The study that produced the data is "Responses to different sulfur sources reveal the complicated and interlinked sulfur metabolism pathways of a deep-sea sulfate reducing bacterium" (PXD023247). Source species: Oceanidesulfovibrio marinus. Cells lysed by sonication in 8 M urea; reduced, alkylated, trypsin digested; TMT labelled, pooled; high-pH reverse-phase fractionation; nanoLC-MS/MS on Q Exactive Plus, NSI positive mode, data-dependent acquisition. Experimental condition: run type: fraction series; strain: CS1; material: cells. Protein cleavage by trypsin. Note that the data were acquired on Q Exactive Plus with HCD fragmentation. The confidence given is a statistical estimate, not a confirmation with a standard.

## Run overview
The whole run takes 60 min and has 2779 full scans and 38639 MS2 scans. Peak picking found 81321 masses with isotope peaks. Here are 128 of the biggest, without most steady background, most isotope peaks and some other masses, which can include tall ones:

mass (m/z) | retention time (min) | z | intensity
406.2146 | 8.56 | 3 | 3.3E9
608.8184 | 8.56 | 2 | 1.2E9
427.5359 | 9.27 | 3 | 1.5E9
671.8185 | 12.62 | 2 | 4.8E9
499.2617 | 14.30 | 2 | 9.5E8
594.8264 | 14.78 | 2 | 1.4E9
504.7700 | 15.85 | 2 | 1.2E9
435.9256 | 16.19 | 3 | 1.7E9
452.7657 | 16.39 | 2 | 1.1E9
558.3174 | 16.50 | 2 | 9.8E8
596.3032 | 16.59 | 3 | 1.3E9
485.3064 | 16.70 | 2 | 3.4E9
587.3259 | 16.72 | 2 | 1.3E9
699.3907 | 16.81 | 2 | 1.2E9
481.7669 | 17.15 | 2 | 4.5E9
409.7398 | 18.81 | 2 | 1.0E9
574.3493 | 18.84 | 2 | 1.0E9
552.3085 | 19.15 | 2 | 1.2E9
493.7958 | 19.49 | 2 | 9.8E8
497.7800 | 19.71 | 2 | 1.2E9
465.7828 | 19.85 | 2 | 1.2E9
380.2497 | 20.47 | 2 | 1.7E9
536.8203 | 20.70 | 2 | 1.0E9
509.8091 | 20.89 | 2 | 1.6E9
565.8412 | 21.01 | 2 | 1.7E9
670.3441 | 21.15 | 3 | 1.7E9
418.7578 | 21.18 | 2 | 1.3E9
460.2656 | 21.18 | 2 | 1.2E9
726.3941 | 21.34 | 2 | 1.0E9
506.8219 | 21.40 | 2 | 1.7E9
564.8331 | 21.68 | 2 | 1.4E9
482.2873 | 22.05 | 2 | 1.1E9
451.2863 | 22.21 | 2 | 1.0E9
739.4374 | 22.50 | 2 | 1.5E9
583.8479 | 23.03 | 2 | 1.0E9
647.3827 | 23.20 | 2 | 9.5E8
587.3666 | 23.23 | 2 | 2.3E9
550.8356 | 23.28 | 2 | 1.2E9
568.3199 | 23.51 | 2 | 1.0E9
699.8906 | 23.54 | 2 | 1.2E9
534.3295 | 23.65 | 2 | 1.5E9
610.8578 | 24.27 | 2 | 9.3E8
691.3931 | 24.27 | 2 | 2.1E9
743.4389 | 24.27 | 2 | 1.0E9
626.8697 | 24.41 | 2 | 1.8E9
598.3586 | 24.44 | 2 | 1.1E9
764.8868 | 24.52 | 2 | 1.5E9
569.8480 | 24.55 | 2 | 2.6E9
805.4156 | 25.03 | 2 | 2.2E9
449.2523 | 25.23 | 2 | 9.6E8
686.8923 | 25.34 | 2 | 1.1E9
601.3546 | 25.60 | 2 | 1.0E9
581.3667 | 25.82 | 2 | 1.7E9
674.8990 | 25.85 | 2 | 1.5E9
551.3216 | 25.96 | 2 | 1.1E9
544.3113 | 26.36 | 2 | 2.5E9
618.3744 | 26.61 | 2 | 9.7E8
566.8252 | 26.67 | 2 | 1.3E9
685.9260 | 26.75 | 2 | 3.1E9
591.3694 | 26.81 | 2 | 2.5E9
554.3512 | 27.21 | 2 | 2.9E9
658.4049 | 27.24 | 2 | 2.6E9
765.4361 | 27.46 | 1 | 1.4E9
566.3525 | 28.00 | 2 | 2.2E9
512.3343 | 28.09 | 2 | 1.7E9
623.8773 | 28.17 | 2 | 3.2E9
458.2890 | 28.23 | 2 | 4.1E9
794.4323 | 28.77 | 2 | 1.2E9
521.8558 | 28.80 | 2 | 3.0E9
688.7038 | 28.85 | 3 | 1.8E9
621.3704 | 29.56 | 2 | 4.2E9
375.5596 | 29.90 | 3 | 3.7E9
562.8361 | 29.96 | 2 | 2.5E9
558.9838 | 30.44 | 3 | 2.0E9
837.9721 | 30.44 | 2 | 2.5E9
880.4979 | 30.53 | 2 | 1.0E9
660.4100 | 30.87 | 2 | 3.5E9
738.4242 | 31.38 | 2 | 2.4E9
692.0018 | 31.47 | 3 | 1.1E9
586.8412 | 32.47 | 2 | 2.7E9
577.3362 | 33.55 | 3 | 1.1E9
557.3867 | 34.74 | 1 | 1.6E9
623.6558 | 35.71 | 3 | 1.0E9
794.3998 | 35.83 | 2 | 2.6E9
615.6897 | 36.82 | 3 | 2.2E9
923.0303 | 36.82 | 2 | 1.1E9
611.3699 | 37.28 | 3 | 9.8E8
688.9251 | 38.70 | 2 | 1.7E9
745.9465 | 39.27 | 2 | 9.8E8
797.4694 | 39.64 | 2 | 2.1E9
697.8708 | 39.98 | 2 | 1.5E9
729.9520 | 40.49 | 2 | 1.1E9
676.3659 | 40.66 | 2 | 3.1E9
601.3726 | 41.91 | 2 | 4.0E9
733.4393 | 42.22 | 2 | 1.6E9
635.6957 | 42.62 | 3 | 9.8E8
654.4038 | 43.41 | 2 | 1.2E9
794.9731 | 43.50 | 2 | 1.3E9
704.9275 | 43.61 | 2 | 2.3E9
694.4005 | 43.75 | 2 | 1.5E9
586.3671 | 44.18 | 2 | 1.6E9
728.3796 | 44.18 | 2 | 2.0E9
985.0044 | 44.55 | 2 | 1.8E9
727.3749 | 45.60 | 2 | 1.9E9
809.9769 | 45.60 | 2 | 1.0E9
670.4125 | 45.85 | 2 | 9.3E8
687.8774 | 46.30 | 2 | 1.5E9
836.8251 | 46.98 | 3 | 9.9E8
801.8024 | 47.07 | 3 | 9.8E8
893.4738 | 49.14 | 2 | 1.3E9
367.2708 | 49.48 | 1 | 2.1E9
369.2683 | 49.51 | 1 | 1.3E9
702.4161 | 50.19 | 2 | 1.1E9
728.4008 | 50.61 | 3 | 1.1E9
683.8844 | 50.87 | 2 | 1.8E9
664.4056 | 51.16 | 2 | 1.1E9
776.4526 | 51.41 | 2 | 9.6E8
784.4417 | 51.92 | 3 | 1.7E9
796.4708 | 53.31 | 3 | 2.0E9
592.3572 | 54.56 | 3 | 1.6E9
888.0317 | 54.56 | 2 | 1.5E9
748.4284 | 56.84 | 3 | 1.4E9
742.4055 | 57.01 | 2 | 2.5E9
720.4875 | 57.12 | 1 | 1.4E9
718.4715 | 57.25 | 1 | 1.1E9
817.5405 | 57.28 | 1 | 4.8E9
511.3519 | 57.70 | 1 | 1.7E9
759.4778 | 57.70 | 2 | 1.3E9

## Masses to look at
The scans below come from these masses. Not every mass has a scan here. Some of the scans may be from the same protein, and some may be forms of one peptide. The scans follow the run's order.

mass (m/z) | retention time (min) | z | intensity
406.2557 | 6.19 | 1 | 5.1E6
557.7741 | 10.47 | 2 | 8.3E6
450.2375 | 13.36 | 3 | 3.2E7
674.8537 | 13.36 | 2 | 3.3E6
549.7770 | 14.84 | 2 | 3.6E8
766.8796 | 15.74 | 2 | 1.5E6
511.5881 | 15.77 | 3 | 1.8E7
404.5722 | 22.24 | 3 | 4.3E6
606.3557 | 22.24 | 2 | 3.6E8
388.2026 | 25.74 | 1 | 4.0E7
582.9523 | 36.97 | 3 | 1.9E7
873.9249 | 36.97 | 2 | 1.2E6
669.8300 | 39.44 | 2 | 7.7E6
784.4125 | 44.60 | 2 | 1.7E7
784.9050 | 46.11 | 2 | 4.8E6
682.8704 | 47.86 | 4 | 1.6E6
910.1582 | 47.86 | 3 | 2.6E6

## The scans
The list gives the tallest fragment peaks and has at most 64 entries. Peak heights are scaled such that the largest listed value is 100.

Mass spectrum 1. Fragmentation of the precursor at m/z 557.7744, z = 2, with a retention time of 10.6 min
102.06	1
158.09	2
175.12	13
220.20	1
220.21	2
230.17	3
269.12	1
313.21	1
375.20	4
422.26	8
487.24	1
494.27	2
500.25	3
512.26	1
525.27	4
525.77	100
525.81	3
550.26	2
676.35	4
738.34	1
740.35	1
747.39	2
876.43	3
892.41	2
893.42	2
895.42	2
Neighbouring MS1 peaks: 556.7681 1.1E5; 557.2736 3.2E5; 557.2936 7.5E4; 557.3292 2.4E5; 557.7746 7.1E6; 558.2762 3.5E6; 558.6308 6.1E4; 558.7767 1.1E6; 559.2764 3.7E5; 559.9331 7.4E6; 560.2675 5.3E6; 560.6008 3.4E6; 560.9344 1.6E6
Fragment assignments: 175.12 y1, 375.20 y3, 738.34 y6, 740.35 b4, 158.09 y1-NH3, 676.35 b4-CH4SO, 747.39 b5-CH4SO, 876.43 b6-CH4SO, 525.77 p-CH4SO^2, 102.06 imm E, 230.17 tag ion
Peptide candidates:
1. [TMT6plex]-M[Oxidation]YAEAER (0.90)

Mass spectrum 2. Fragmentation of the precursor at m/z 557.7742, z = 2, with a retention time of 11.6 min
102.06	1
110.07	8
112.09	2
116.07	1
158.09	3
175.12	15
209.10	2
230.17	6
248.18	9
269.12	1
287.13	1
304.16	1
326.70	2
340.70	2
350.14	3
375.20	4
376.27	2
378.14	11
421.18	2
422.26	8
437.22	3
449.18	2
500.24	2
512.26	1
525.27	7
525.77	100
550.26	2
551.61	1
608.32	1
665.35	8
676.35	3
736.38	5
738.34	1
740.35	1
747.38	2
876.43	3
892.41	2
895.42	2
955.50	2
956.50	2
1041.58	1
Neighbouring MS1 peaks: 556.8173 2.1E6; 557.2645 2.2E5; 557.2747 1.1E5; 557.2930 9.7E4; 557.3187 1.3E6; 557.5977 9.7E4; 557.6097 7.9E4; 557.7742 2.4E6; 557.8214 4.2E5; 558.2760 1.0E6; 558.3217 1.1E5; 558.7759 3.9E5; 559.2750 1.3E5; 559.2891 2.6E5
The same precursor as scan 1. Shared peaks include that scan's b4, y1, y3 and y6.
Fragment assignments: 175.12 y1, 304.16 y2, 375.20 y3, 738.34 y6, 740.35 b4, 158.09 y1-NH3, 287.13 y2-NH3, 676.35 b4-CH4SO, 747.38 b5-CH4SO, 876.43 b6-CH4SO, 525.77 p-CH4SO^2, 102.06 imm E, 112.09 imm R-NH3, 230.17 tag ion
Peptide candidates:
1. [TMT6plex]-M[Oxidation]YAEAER (0.90)

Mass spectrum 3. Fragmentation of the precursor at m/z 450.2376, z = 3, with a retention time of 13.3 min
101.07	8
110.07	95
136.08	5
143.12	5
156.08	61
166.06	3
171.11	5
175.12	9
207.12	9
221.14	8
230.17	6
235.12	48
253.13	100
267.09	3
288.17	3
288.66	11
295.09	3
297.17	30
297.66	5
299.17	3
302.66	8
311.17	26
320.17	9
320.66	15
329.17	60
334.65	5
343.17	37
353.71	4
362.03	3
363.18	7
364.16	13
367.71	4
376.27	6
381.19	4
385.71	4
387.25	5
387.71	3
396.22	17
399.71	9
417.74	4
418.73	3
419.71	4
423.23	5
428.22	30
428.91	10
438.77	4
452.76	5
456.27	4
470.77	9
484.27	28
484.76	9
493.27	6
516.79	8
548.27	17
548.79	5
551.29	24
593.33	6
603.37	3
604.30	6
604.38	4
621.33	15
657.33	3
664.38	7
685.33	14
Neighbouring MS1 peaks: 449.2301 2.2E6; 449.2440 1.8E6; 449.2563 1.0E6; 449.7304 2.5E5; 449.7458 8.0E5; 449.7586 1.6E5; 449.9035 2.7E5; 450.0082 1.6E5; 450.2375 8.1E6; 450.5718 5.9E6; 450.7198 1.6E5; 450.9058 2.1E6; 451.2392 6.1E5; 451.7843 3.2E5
Fragment assignments: 156.08 y1, 253.13 y2, 381.19 y3, 551.29 y5, 664.38 y6, 548.27 b3, 685.33 b4, 343.17 b4^2, 399.71 b5^2, 428.22 b6^2, 484.76 b7^2, 548.79 b8^2, 235.12 y2-H2O, 363.18 y3-H2O, 364.16 y3-NH3, 484.27 b3-CH4SO, 621.33 b4-CH4SO, 334.65 b4-NH3^2, 419.71 b6-NH3^2, 657.33 a4, 428.91 p-CH4SO^3, 143.12 int(LG-CO), 171.11 int(LG), 299.17 int(GIQ), 396.22 int(GIQP), 101.07 imm Q, 110.07 imm H, 230.17 tag ion
Peptide candidates:
1. [TMT6plex]-M[Oxidation]GNHLGIQPH (0.99)

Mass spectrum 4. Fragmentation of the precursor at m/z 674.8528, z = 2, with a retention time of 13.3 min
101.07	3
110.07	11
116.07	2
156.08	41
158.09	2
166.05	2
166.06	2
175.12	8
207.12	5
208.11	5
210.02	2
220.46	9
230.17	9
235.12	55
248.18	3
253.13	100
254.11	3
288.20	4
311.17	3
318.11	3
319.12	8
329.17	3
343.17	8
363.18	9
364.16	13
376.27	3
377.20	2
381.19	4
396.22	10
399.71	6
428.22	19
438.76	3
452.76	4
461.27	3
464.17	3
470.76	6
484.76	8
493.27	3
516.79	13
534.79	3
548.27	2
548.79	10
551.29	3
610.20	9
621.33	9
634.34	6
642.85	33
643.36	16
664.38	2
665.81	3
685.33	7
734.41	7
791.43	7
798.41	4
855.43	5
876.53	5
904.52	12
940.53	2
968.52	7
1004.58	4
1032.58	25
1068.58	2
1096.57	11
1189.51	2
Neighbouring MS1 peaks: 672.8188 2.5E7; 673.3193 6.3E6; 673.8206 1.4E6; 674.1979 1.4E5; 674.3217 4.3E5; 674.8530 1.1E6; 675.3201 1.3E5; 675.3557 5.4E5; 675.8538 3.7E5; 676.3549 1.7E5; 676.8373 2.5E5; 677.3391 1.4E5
Same neutral mass as scan 3, at another charge and at about the same time. The peaks in common include that scan's b6^2, b7^2, b8^2, y1, y2, y3, y5 and y6.
Fragment assignments: 156.08 y1, 253.13 y2, 381.19 y3, 551.29 y5, 664.38 y6, 377.20 b1, 548.27 b3, 685.33 b4, 798.41 b5, 399.71 b5^2, 855.43 b6, 428.22 b6^2, 968.52 b7, 484.76 b7^2, 1096.57 b8, 548.79 b8^2, 235.12 y2-H2O, 363.18 y3-H2O, 364.16 y3-NH3, 621.33 b4-CH4SO, 734.41 b5-CH4SO, 791.43 b6-CH4SO, 904.52 b7-CH4SO, 1032.58 b8-CH4SO, 940.53 a7, 1068.58 a8, 642.85 p-CH4SO^2, 396.22 int(GIQP), 101.07 imm Q, 110.07 imm H, 230.17 tag ion
Peptide candidates:
1. [TMT6plex]-M[Oxidation]GNHLGIQPH (0.99)

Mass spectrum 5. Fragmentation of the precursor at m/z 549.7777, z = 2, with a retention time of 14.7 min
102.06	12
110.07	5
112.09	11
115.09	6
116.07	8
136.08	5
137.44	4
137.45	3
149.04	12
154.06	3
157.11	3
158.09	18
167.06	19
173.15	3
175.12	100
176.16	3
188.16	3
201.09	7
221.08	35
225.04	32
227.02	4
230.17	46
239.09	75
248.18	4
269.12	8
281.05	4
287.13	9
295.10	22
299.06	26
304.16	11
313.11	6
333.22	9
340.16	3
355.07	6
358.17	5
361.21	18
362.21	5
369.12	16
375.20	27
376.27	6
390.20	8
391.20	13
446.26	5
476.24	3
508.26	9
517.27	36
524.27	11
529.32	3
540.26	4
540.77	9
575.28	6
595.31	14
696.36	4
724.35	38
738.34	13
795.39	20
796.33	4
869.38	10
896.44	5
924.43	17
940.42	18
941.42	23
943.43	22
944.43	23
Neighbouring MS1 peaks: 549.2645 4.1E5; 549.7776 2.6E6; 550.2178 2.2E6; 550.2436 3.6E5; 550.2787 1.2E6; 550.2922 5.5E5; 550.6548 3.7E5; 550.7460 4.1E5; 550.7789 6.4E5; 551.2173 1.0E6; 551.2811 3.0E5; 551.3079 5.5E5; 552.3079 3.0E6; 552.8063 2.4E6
Compared with scan 2, this peptide measures about 15.99 Da lighter. Shared peaks include that scan's y1, y2, y3 and y6. Shifted by that mass: that scan's b4 to 724.35.
Fragment assignments: 175.12 y1, 304.16 y2, 375.20 y3, 575.28 y5, 738.34 y6, 361.21 b1, 524.27 b2, 595.31 b3, 724.35 b4, 795.39 b5, 924.43 b6, 157.11 y1-H2O, 158.09 y1-NH3, 287.13 y2-NH3, 358.17 y3-NH3, 333.22 a1, 696.36 a4, 896.44 a6, 540.77 p-H2O^2, 102.06 imm E, 112.09 imm R-NH3, 136.08 imm Y, 230.17 tag ion
Peptide candidates:
1. [TMT6plex]-MYAEAER (0.99)

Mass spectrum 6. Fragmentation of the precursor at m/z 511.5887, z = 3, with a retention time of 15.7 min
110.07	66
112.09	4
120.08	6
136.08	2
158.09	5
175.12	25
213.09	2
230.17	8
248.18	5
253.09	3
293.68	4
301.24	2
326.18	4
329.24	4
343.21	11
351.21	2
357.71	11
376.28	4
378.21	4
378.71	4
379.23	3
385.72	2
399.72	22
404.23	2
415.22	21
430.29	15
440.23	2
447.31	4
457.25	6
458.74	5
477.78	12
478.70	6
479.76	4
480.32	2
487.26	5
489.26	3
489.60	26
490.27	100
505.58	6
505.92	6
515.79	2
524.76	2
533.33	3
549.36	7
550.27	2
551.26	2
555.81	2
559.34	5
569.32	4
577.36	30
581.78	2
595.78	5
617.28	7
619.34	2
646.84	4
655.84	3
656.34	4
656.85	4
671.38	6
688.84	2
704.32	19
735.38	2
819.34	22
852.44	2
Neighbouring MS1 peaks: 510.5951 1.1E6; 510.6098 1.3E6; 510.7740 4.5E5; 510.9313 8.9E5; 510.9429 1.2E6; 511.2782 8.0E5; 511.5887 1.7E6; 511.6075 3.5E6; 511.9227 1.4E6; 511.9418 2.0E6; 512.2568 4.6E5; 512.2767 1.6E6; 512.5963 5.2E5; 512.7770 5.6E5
Fragment assignments: 175.12 y1, 343.21 y3, 457.25 y4, 617.28 y5, 704.32 y6, 819.34 y7, 478.70 y8^2, 329.24 b1, 430.29 b2, 577.36 b3, 357.71 b4^2, 415.22 b5^2, 458.74 b6^2, 595.78 b8^2, 158.09 y1-NH3, 326.18 y3-NH3, 440.23 y4-NH3, 559.34 b3-H2O, 301.24 a1, 549.36 a3, 505.58 p-H2O^3, 505.92 p-NH3^3, 253.09 int(HD), 110.07 imm H, 112.09 imm R-NH3, 120.08 imm F, 230.17 tag ion
Peptide candidates:
1. [TMT6plex]-VTFHDSC[Carbamidomethyl]NPAR (0.99)

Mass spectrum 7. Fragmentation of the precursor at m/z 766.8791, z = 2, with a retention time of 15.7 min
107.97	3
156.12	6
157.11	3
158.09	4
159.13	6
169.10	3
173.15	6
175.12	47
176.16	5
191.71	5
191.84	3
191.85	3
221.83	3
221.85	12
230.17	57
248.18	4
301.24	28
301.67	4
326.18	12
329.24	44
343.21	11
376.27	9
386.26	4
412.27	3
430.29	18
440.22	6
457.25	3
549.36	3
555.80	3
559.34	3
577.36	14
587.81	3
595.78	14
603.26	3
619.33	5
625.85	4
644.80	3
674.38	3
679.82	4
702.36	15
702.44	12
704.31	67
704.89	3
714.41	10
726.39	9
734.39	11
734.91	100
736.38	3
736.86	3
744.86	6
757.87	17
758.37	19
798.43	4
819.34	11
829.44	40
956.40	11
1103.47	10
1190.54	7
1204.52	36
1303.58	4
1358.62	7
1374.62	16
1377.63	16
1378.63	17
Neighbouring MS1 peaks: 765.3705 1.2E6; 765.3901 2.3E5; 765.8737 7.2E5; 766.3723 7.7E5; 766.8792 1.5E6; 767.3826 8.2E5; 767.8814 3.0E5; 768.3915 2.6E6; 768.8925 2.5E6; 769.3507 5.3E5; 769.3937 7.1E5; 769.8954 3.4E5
The same neutral mass as scan 6, at another charge and at about the same time. The peaks in common include scan 6's b2, b3, b8^2, y1, y3, y4, y6 and y7.
Fragment assignments: 175.12 y1, 343.21 y3, 457.25 y4, 704.31 y6, 819.34 y7, 956.40 y8, 1103.47 y9, 1204.52 y10, 329.24 b1, 430.29 b2, 577.36 b3, 714.41 b4, 829.44 b5, 1190.54 b8, 595.78 b8^2, 679.82 b10^2, 157.11 y1-H2O, 158.09 y1-NH3, 326.18 y3-NH3, 440.22 y4-NH3, 412.27 b2-H2O, 559.34 b3-H2O, 301.24 a1, 549.36 a3, 757.87 p-H2O^2, 758.37 p-NH3^2, 169.10 int(PA), 230.17 tag ion
Peptide candidates:
1. [TMT6plex]-VTFHDSC[Carbamidomethyl]NPAR (0.99)

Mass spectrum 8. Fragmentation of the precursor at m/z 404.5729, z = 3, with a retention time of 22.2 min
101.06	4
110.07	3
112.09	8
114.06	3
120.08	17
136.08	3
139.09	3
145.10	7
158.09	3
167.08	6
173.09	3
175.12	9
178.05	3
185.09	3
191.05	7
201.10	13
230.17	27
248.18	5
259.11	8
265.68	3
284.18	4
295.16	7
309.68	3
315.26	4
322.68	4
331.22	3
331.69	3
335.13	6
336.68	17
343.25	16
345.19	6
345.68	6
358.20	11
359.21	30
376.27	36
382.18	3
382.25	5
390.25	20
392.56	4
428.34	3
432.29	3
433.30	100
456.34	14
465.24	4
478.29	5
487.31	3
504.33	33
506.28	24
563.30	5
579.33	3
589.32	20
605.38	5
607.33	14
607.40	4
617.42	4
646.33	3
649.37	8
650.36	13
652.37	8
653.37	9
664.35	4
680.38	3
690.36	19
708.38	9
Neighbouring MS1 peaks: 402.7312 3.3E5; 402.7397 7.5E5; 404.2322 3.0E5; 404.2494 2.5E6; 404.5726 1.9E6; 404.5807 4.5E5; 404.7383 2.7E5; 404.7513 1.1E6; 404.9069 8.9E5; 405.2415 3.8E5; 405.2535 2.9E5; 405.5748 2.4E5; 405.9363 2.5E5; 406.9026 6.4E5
Fragment assignments: 376.27 y1, 433.30 y2, 504.33 y3, 605.38 y4, 359.21 b1, 506.28 b2, 607.33 b3, 708.38 b4, 487.31 y3-NH3, 589.32 b3-H2O, 690.36 b4-H2O, 331.22 a1, 478.29 a2, 579.33 a3, 680.38 a4, 145.10 int(TA-CO), 173.09 int(TA), 120.08 imm F, 230.17 tag ion
Peptide candidates:
1. [TMT6plex]-EFTTAGK[TMT6plex] (0.99)

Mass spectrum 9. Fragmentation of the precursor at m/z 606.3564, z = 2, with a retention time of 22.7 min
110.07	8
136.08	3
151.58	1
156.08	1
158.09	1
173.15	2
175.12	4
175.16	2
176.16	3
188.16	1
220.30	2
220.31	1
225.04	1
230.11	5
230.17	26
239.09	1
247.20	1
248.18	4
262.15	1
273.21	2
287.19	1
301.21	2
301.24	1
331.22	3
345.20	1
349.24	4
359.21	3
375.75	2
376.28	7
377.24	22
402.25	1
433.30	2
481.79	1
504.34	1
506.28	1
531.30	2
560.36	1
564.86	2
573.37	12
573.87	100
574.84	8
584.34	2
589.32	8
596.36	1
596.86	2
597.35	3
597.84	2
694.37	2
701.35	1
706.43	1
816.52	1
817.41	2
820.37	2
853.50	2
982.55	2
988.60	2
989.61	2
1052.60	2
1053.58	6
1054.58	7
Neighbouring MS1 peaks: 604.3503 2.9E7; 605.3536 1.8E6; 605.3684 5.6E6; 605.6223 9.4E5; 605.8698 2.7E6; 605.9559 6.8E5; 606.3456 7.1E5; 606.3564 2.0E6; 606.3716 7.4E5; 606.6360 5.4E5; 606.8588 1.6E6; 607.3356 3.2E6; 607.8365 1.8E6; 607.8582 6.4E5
Same neutral mass as scan 8, in a different charge state. Recurring here: scan 8's b1, b2, y1, y2 and y3.
Fragment assignments: 376.28 y1, 433.30 y2, 504.34 y3, 706.43 y5, 853.50 y6, 359.21 b1, 506.28 b2, 589.32 b3-H2O, 331.22 a1, 597.35 p-H2O^2, 597.84 p-NH3^2, 230.17 tag ion
Peptide candidates:
1. [TMT6plex]-EFTTAGK[TMT6plex] (0.90)

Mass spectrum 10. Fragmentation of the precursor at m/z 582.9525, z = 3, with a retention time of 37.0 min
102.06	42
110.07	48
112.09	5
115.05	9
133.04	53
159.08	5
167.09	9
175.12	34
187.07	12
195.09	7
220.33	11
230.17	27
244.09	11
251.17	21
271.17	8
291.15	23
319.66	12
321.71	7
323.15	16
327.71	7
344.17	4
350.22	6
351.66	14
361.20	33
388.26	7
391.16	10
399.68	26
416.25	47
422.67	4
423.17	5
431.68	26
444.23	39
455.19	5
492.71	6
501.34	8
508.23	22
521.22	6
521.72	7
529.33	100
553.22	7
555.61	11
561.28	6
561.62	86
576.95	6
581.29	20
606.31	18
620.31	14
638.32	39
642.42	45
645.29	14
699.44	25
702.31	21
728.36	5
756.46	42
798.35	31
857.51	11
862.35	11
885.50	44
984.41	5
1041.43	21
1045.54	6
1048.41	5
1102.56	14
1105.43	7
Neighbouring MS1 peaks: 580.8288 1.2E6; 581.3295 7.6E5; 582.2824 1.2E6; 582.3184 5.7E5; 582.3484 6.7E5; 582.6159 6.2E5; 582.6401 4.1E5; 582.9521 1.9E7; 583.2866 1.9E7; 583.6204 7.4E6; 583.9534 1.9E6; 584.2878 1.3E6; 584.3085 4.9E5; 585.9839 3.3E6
Fragment assignments: 175.12 y1, 361.20 y2, 508.23 y3, 645.29 y4, 323.15 y4^2, 702.31 y5, 351.66 y5^2, 862.35 y6, 431.68 y6^2, 1048.41 y8, 1105.43 y9, 553.22 y9^2, 416.25 b1, 529.33 b2, 642.42 b3, 699.44 b4, 756.46 b5, 885.50 b6, 1045.54 b7, 1102.56 b8, 620.31 b9^2, 344.17 y2-NH3, 444.23 y3-CH4SO, 581.29 y4-CH4SO, 291.15 y4-CH4SO^2, 638.32 y5-CH4SO, 319.66 y5-CH4SO^2, 798.35 y6-CH4SO, 399.68 y6-CH4SO^2, 984.41 y8-CH4SO, 1041.43 y9-CH4SO, 521.22 y9-CH4SO^2, 388.26 a1, 501.34 a2, 857.51 a6, 561.62 p-CH4SO^3, 576.95 p-H2O^3, 115.05 int(GG), 159.08 int(GE-CO), 167.09 int(GH-CO), 187.07 int(GE), 195.09 int(GH), 244.09 int(GGE), 102.06 imm E, 110.07 imm H, 112.09 imm R-NH3, 133.04 imm C(cam), 230.17 tag ion, 521.72 y9-CH4SO^2+i
Peptide candidates:
1. [TMT6plex]-WILGGEC[Carbamidomethyl]GHM[Oxidation]WR (0.99)

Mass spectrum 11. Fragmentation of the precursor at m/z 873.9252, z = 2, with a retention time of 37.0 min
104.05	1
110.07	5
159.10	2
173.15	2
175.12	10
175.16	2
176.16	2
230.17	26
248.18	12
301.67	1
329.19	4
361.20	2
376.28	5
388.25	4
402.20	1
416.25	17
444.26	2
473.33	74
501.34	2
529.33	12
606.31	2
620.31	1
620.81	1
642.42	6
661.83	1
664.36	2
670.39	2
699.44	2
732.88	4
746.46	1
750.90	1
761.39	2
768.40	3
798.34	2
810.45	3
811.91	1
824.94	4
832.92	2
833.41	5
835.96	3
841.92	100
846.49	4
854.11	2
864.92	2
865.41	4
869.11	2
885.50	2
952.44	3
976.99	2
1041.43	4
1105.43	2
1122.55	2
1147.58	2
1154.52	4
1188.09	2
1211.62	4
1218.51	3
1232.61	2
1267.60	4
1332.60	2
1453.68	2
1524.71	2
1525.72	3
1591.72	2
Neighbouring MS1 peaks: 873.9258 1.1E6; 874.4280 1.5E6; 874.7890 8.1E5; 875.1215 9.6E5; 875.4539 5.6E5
The same neutral mass as scan 10, at another charge and at about the same time. The peaks in common include scan 10's b2, b3, b4, b6, b9^2, y1, y2 and y9.
Fragment assignments: 175.12 y1, 361.20 y2, 1105.43 y9, 1218.51 y10, 416.25 b1, 529.33 b2, 642.42 b3, 699.44 b4, 885.50 b6, 620.31 b9^2, 798.34 y6-CH4SO, 1041.43 y9-CH4SO, 1154.52 y10-CH4SO, 1267.60 y11-CH4SO, 388.25 a1, 501.34 a2, 841.92 p-CH4SO^2, 864.92 p-H2O^2, 865.41 p-NH3^2, 104.05 imm M, 110.07 imm H, 230.17 tag ion, 620.81 b9^2+i
Peptide candidates:
1. [TMT6plex]-WILGGEC[Carbamidomethyl]GHM[Oxidation]WR (0.99)

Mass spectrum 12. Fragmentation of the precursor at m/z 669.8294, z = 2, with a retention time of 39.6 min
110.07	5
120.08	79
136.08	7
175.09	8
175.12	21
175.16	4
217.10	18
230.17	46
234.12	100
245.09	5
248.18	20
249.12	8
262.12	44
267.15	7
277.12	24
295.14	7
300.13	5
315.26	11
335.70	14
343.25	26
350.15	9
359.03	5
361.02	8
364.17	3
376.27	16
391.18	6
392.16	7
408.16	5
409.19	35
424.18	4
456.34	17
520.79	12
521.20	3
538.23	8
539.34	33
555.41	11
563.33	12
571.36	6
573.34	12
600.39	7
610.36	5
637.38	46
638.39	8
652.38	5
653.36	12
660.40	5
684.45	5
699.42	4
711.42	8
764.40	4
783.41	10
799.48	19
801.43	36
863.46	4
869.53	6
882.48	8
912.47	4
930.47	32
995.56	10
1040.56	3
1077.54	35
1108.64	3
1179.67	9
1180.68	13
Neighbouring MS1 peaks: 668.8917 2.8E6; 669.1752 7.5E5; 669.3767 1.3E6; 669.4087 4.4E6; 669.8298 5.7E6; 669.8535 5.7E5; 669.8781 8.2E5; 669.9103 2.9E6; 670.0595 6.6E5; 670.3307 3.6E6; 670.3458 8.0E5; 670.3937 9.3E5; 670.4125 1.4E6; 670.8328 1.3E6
Fragment assignments: 175.12 y1, 573.34 y5, 335.70 y6^2, 801.43 y7, 930.47 y8, 1077.54 y9, 262.12 b2, 409.19 b3, 538.23 b4, 652.38 y6-H2O, 653.36 y6-NH3, 912.47 y8-H2O, 245.09 b2-NH3, 391.18 b3-H2O, 392.16 b3-NH3, 521.20 b4-NH3, 234.12 a2, 249.12 int(FE-CO), 267.15 int(FF-CO), 277.12 int(FE), 295.14 int(FF), 408.16 int(FEM), 424.18 int(FFE), 120.08 imm F
Peptide candidates:
1. NFFEMPPSTIR (0.99)

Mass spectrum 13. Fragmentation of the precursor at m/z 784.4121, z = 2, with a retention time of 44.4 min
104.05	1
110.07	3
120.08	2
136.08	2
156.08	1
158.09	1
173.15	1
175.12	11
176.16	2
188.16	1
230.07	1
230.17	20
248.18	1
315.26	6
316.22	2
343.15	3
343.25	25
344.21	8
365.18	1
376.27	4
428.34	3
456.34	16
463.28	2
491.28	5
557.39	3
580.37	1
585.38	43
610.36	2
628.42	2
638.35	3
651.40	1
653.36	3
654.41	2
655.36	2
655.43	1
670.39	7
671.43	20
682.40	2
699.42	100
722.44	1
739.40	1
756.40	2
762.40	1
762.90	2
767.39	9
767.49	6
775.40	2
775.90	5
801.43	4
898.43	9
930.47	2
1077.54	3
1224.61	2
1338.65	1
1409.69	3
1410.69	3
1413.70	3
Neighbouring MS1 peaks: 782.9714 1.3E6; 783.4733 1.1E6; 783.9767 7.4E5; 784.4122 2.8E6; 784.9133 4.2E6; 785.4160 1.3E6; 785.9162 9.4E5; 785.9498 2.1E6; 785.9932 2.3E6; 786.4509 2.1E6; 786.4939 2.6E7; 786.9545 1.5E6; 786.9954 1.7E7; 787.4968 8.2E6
Compared with scan 12, this peptide measures about 229.17 Da heavier. Recurring here: scan 12's y1, y7, y8 and y9. Moved by the same mass: scan 12's b2 to 491.28, b3 to 638.35, b4 to 767.39.
Fragment assignments: 175.12 y1, 670.39 y6, 801.43 y7, 930.47 y8, 1077.54 y9, 1224.61 y10, 344.21 b1, 491.28 b2, 638.35 b3, 767.39 b4, 898.43 b5, 158.09 y1-NH3, 653.36 y6-NH3, 316.22 a1, 463.28 a2, 610.36 a3, 739.40 a4, 775.40 p-H2O^2, 775.90 p-NH3^2, 104.05 imm M, 120.08 imm F, 230.17 tag ion
Peptide candidates:
1. [TMT6plex]-NFFEMPPSTIR (0.99)

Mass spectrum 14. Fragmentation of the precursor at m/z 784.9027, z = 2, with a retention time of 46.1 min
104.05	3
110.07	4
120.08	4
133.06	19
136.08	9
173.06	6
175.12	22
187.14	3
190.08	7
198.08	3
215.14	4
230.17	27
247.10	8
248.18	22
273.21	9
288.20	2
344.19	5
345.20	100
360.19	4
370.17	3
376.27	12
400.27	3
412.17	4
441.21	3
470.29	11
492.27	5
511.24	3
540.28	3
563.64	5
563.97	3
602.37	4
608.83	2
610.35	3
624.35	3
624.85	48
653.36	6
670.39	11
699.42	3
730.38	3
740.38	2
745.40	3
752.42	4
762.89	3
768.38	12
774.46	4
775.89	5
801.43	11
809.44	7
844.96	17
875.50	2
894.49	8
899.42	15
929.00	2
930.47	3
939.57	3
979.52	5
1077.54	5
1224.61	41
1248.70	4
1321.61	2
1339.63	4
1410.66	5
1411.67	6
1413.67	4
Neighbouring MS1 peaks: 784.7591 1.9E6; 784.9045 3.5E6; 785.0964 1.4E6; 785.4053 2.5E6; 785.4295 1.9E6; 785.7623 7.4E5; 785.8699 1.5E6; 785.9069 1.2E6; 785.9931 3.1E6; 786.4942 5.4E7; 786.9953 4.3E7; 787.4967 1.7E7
Relative to scan 13, the neutral mass is about 0.98 Da heavier. Recurring here: that scan's y1, y6, y7, y8, y9 and y10. Moved by the same mass: that scan's b1 to 345.20, b2 to 492.27, b4 to 768.38, b5 to 899.42.
Fragment assignments: 175.12 y1, 288.20 y2, 670.39 y6, 801.43 y7, 930.47 y8, 1077.54 y9, 1224.61 y10, 345.20 b1, 492.27 b2, 768.38 b4, 899.42 b5, 653.36 y6-NH3, 740.38 a4, 775.89 p-H2O^2, 187.14 int(TI-CO), 215.14 int(TI), 104.05 imm M, 120.08 imm F, 230.17 tag ion
Peptide candidates:
1. [TMT6plex]-N[Deamidated]FFEMPPSTIR (0.99)

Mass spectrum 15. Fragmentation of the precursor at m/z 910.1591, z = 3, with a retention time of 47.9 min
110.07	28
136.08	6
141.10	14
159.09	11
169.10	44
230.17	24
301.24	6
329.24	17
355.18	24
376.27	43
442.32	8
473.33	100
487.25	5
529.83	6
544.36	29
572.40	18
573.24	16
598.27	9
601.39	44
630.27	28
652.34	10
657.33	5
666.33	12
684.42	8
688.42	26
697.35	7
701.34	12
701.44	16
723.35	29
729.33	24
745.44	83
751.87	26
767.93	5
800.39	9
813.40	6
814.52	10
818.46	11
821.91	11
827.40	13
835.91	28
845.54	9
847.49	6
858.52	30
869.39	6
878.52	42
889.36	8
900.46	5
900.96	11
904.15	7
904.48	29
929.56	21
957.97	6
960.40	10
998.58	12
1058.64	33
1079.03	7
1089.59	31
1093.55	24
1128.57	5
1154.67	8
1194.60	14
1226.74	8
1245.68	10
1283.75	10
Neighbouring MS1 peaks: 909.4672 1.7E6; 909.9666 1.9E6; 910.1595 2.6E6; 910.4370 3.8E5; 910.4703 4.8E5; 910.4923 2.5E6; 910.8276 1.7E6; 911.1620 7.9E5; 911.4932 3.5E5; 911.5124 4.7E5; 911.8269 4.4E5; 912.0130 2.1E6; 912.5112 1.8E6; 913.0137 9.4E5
Fragment assignments: 376.27 y1, 473.33 y2, 572.40 y3, 701.44 y4, 814.52 y5, 1058.64 y7, 529.83 y7^2, 1226.74 y9, 1283.75 y10, 767.93 y12^2, 818.46 y13^2, 329.24 b1, 442.32 b2, 684.42 b4, 847.49 b5, 1093.55 b7, 1194.60 b8, 666.33 b9^2, 723.35 b10^2, 751.87 b11^2, 800.39 b12^2, 835.91 b13^2, 957.97 b15^2, 1079.03 b17^2, 1128.57 b18^2, 657.33 b9-H2O^2, 827.40 b13-NH3^2, 301.24 a1, 904.15 p-H2O^3, 904.48 p-NH3^3, 141.10 int(PA-CO), 169.10 int(PA), 487.25 int(PFLE), 110.07 imm H, 136.08 imm Y, 230.17 tag ion
Peptide candidates:
1. [TMT6plex]-VINQYMDTHNGPAPFLEVPK[TMT6plex] (0.99)

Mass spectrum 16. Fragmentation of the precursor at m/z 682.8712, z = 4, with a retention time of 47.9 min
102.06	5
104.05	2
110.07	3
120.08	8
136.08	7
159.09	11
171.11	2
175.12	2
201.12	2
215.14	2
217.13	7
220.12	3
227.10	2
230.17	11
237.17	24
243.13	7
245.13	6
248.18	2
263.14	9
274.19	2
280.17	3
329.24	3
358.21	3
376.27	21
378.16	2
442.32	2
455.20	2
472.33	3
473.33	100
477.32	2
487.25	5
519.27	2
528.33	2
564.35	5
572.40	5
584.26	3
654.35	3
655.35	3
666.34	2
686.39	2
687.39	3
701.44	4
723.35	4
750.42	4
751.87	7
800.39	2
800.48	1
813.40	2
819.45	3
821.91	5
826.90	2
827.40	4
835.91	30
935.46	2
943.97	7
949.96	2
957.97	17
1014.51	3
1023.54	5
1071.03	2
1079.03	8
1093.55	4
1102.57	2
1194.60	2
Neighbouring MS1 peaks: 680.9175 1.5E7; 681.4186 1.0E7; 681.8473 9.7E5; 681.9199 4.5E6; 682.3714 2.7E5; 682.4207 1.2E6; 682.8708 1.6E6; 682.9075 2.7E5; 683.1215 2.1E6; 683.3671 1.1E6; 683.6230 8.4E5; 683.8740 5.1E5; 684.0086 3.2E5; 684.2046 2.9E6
The same neutral mass as scan 15, in a different charge state and at about the same time. The peaks in common include scan 15's b12^2, b13^2, b15^2, b17^2, y1, y2, y3 and y4.
Fragment assignments: 376.27 y1, 473.33 y2, 237.17 y2^2, 572.40 y3, 701.44 y4, 329.24 b1, 442.32 b2, 1093.55 b7, 1194.60 b8, 666.34 b9^2, 723.35 b10^2, 751.87 b11^2, 800.39 b12^2, 835.91 b13^2, 957.97 b15^2, 1014.51 b16^2, 1079.03 b17^2, 826.90 b13-H2O^2, 827.40 b13-NH3^2, 215.14 int(LE-CO), 217.13 int(PF-CO), 243.13 int(LE), 245.13 int(PF), 358.21 int(PFL), 487.25 int(PFLE), 655.35 int(PAPFLE), 102.06 imm E, 104.05 imm M, 110.07 imm H, 120.08 imm F, 136.08 imm Y, 230.17 tag ion
Peptide candidates:
1. [TMT6plex]-VINQYMDTHNGPAPFLEVPK[TMT6plex] (0.99)

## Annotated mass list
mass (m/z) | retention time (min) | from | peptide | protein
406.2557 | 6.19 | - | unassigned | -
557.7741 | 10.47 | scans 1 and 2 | [TMT6plex]-M[Oxidation]YAEAER | (Fe-S)-binding protein (A0A6P1ZEM3)
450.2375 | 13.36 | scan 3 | [TMT6plex]-M[Oxidation]GNHLGIQPH | (Fe-S)-binding protein (A0A6P1ZEM3)
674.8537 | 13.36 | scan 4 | [TMT6plex]-M[Oxidation]GNHLGIQPH | (Fe-S)-binding protein (A0A6P1ZEM3)
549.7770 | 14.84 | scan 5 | [TMT6plex]-MYAEAER | (Fe-S)-binding protein (A0A6P1ZEM3)
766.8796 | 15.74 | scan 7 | [TMT6plex]-VTFHDSC[Carbamidomethyl]NPAR | (Fe-S)-binding protein (A0A6P1ZEM3)
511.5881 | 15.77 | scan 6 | [TMT6plex]-VTFHDSC[Carbamidomethyl]NPAR | (Fe-S)-binding protein (A0A6P1ZEM3)
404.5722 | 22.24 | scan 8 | [TMT6plex]-EFTTAGK[TMT6plex] | (Fe-S)-binding protein (A0A6P1ZEM3)
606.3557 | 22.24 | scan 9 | [TMT6plex]-EFTTAGK[TMT6plex] | (Fe-S)-binding protein (A0A6P1ZEM3)
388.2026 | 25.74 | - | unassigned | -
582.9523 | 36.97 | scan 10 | [TMT6plex]-WILGGEC[Carbamidomethyl]GHM[Oxidation]WR | (Fe-S)-binding protein (A0A6P1ZEM3)
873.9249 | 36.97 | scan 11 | [TMT6plex]-WILGGEC[Carbamidomethyl]GHM[Oxidation]WR | (Fe-S)-binding protein (A0A6P1ZEM3)
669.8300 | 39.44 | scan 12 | NFFEMPPSTIR | (Fe-S)-binding protein (A0A6P1ZEM3)
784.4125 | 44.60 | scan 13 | [TMT6plex]-NFFEMPPSTIR | (Fe-S)-binding protein (A0A6P1ZEM3)
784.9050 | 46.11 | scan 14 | [TMT6plex]-N[Deamidated]FFEMPPSTIR | (Fe-S)-binding protein (A0A6P1ZEM3)
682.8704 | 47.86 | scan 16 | [TMT6plex]-VINQYMDTHNGPAPFLEVPK[TMT6plex] | (Fe-S)-binding protein (A0A6P1ZEM3)
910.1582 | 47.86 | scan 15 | [TMT6plex]-VINQYMDTHNGPAPFLEVPK[TMT6plex] | (Fe-S)-binding protein (A0A6P1ZEM3)

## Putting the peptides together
- Scans 1, 2, 3, 4, 5, 6, 7, 8, 9, 10, 11, 12, 13, 14, 15 and 16: 7 peptides of (Fe-S)-binding protein (DQK91_17340, A0A6P1ZEM3). These scans cover residues 129-135, 208-217, 309-315, 320-351, 395-405 and 423-433 of its 535 residues.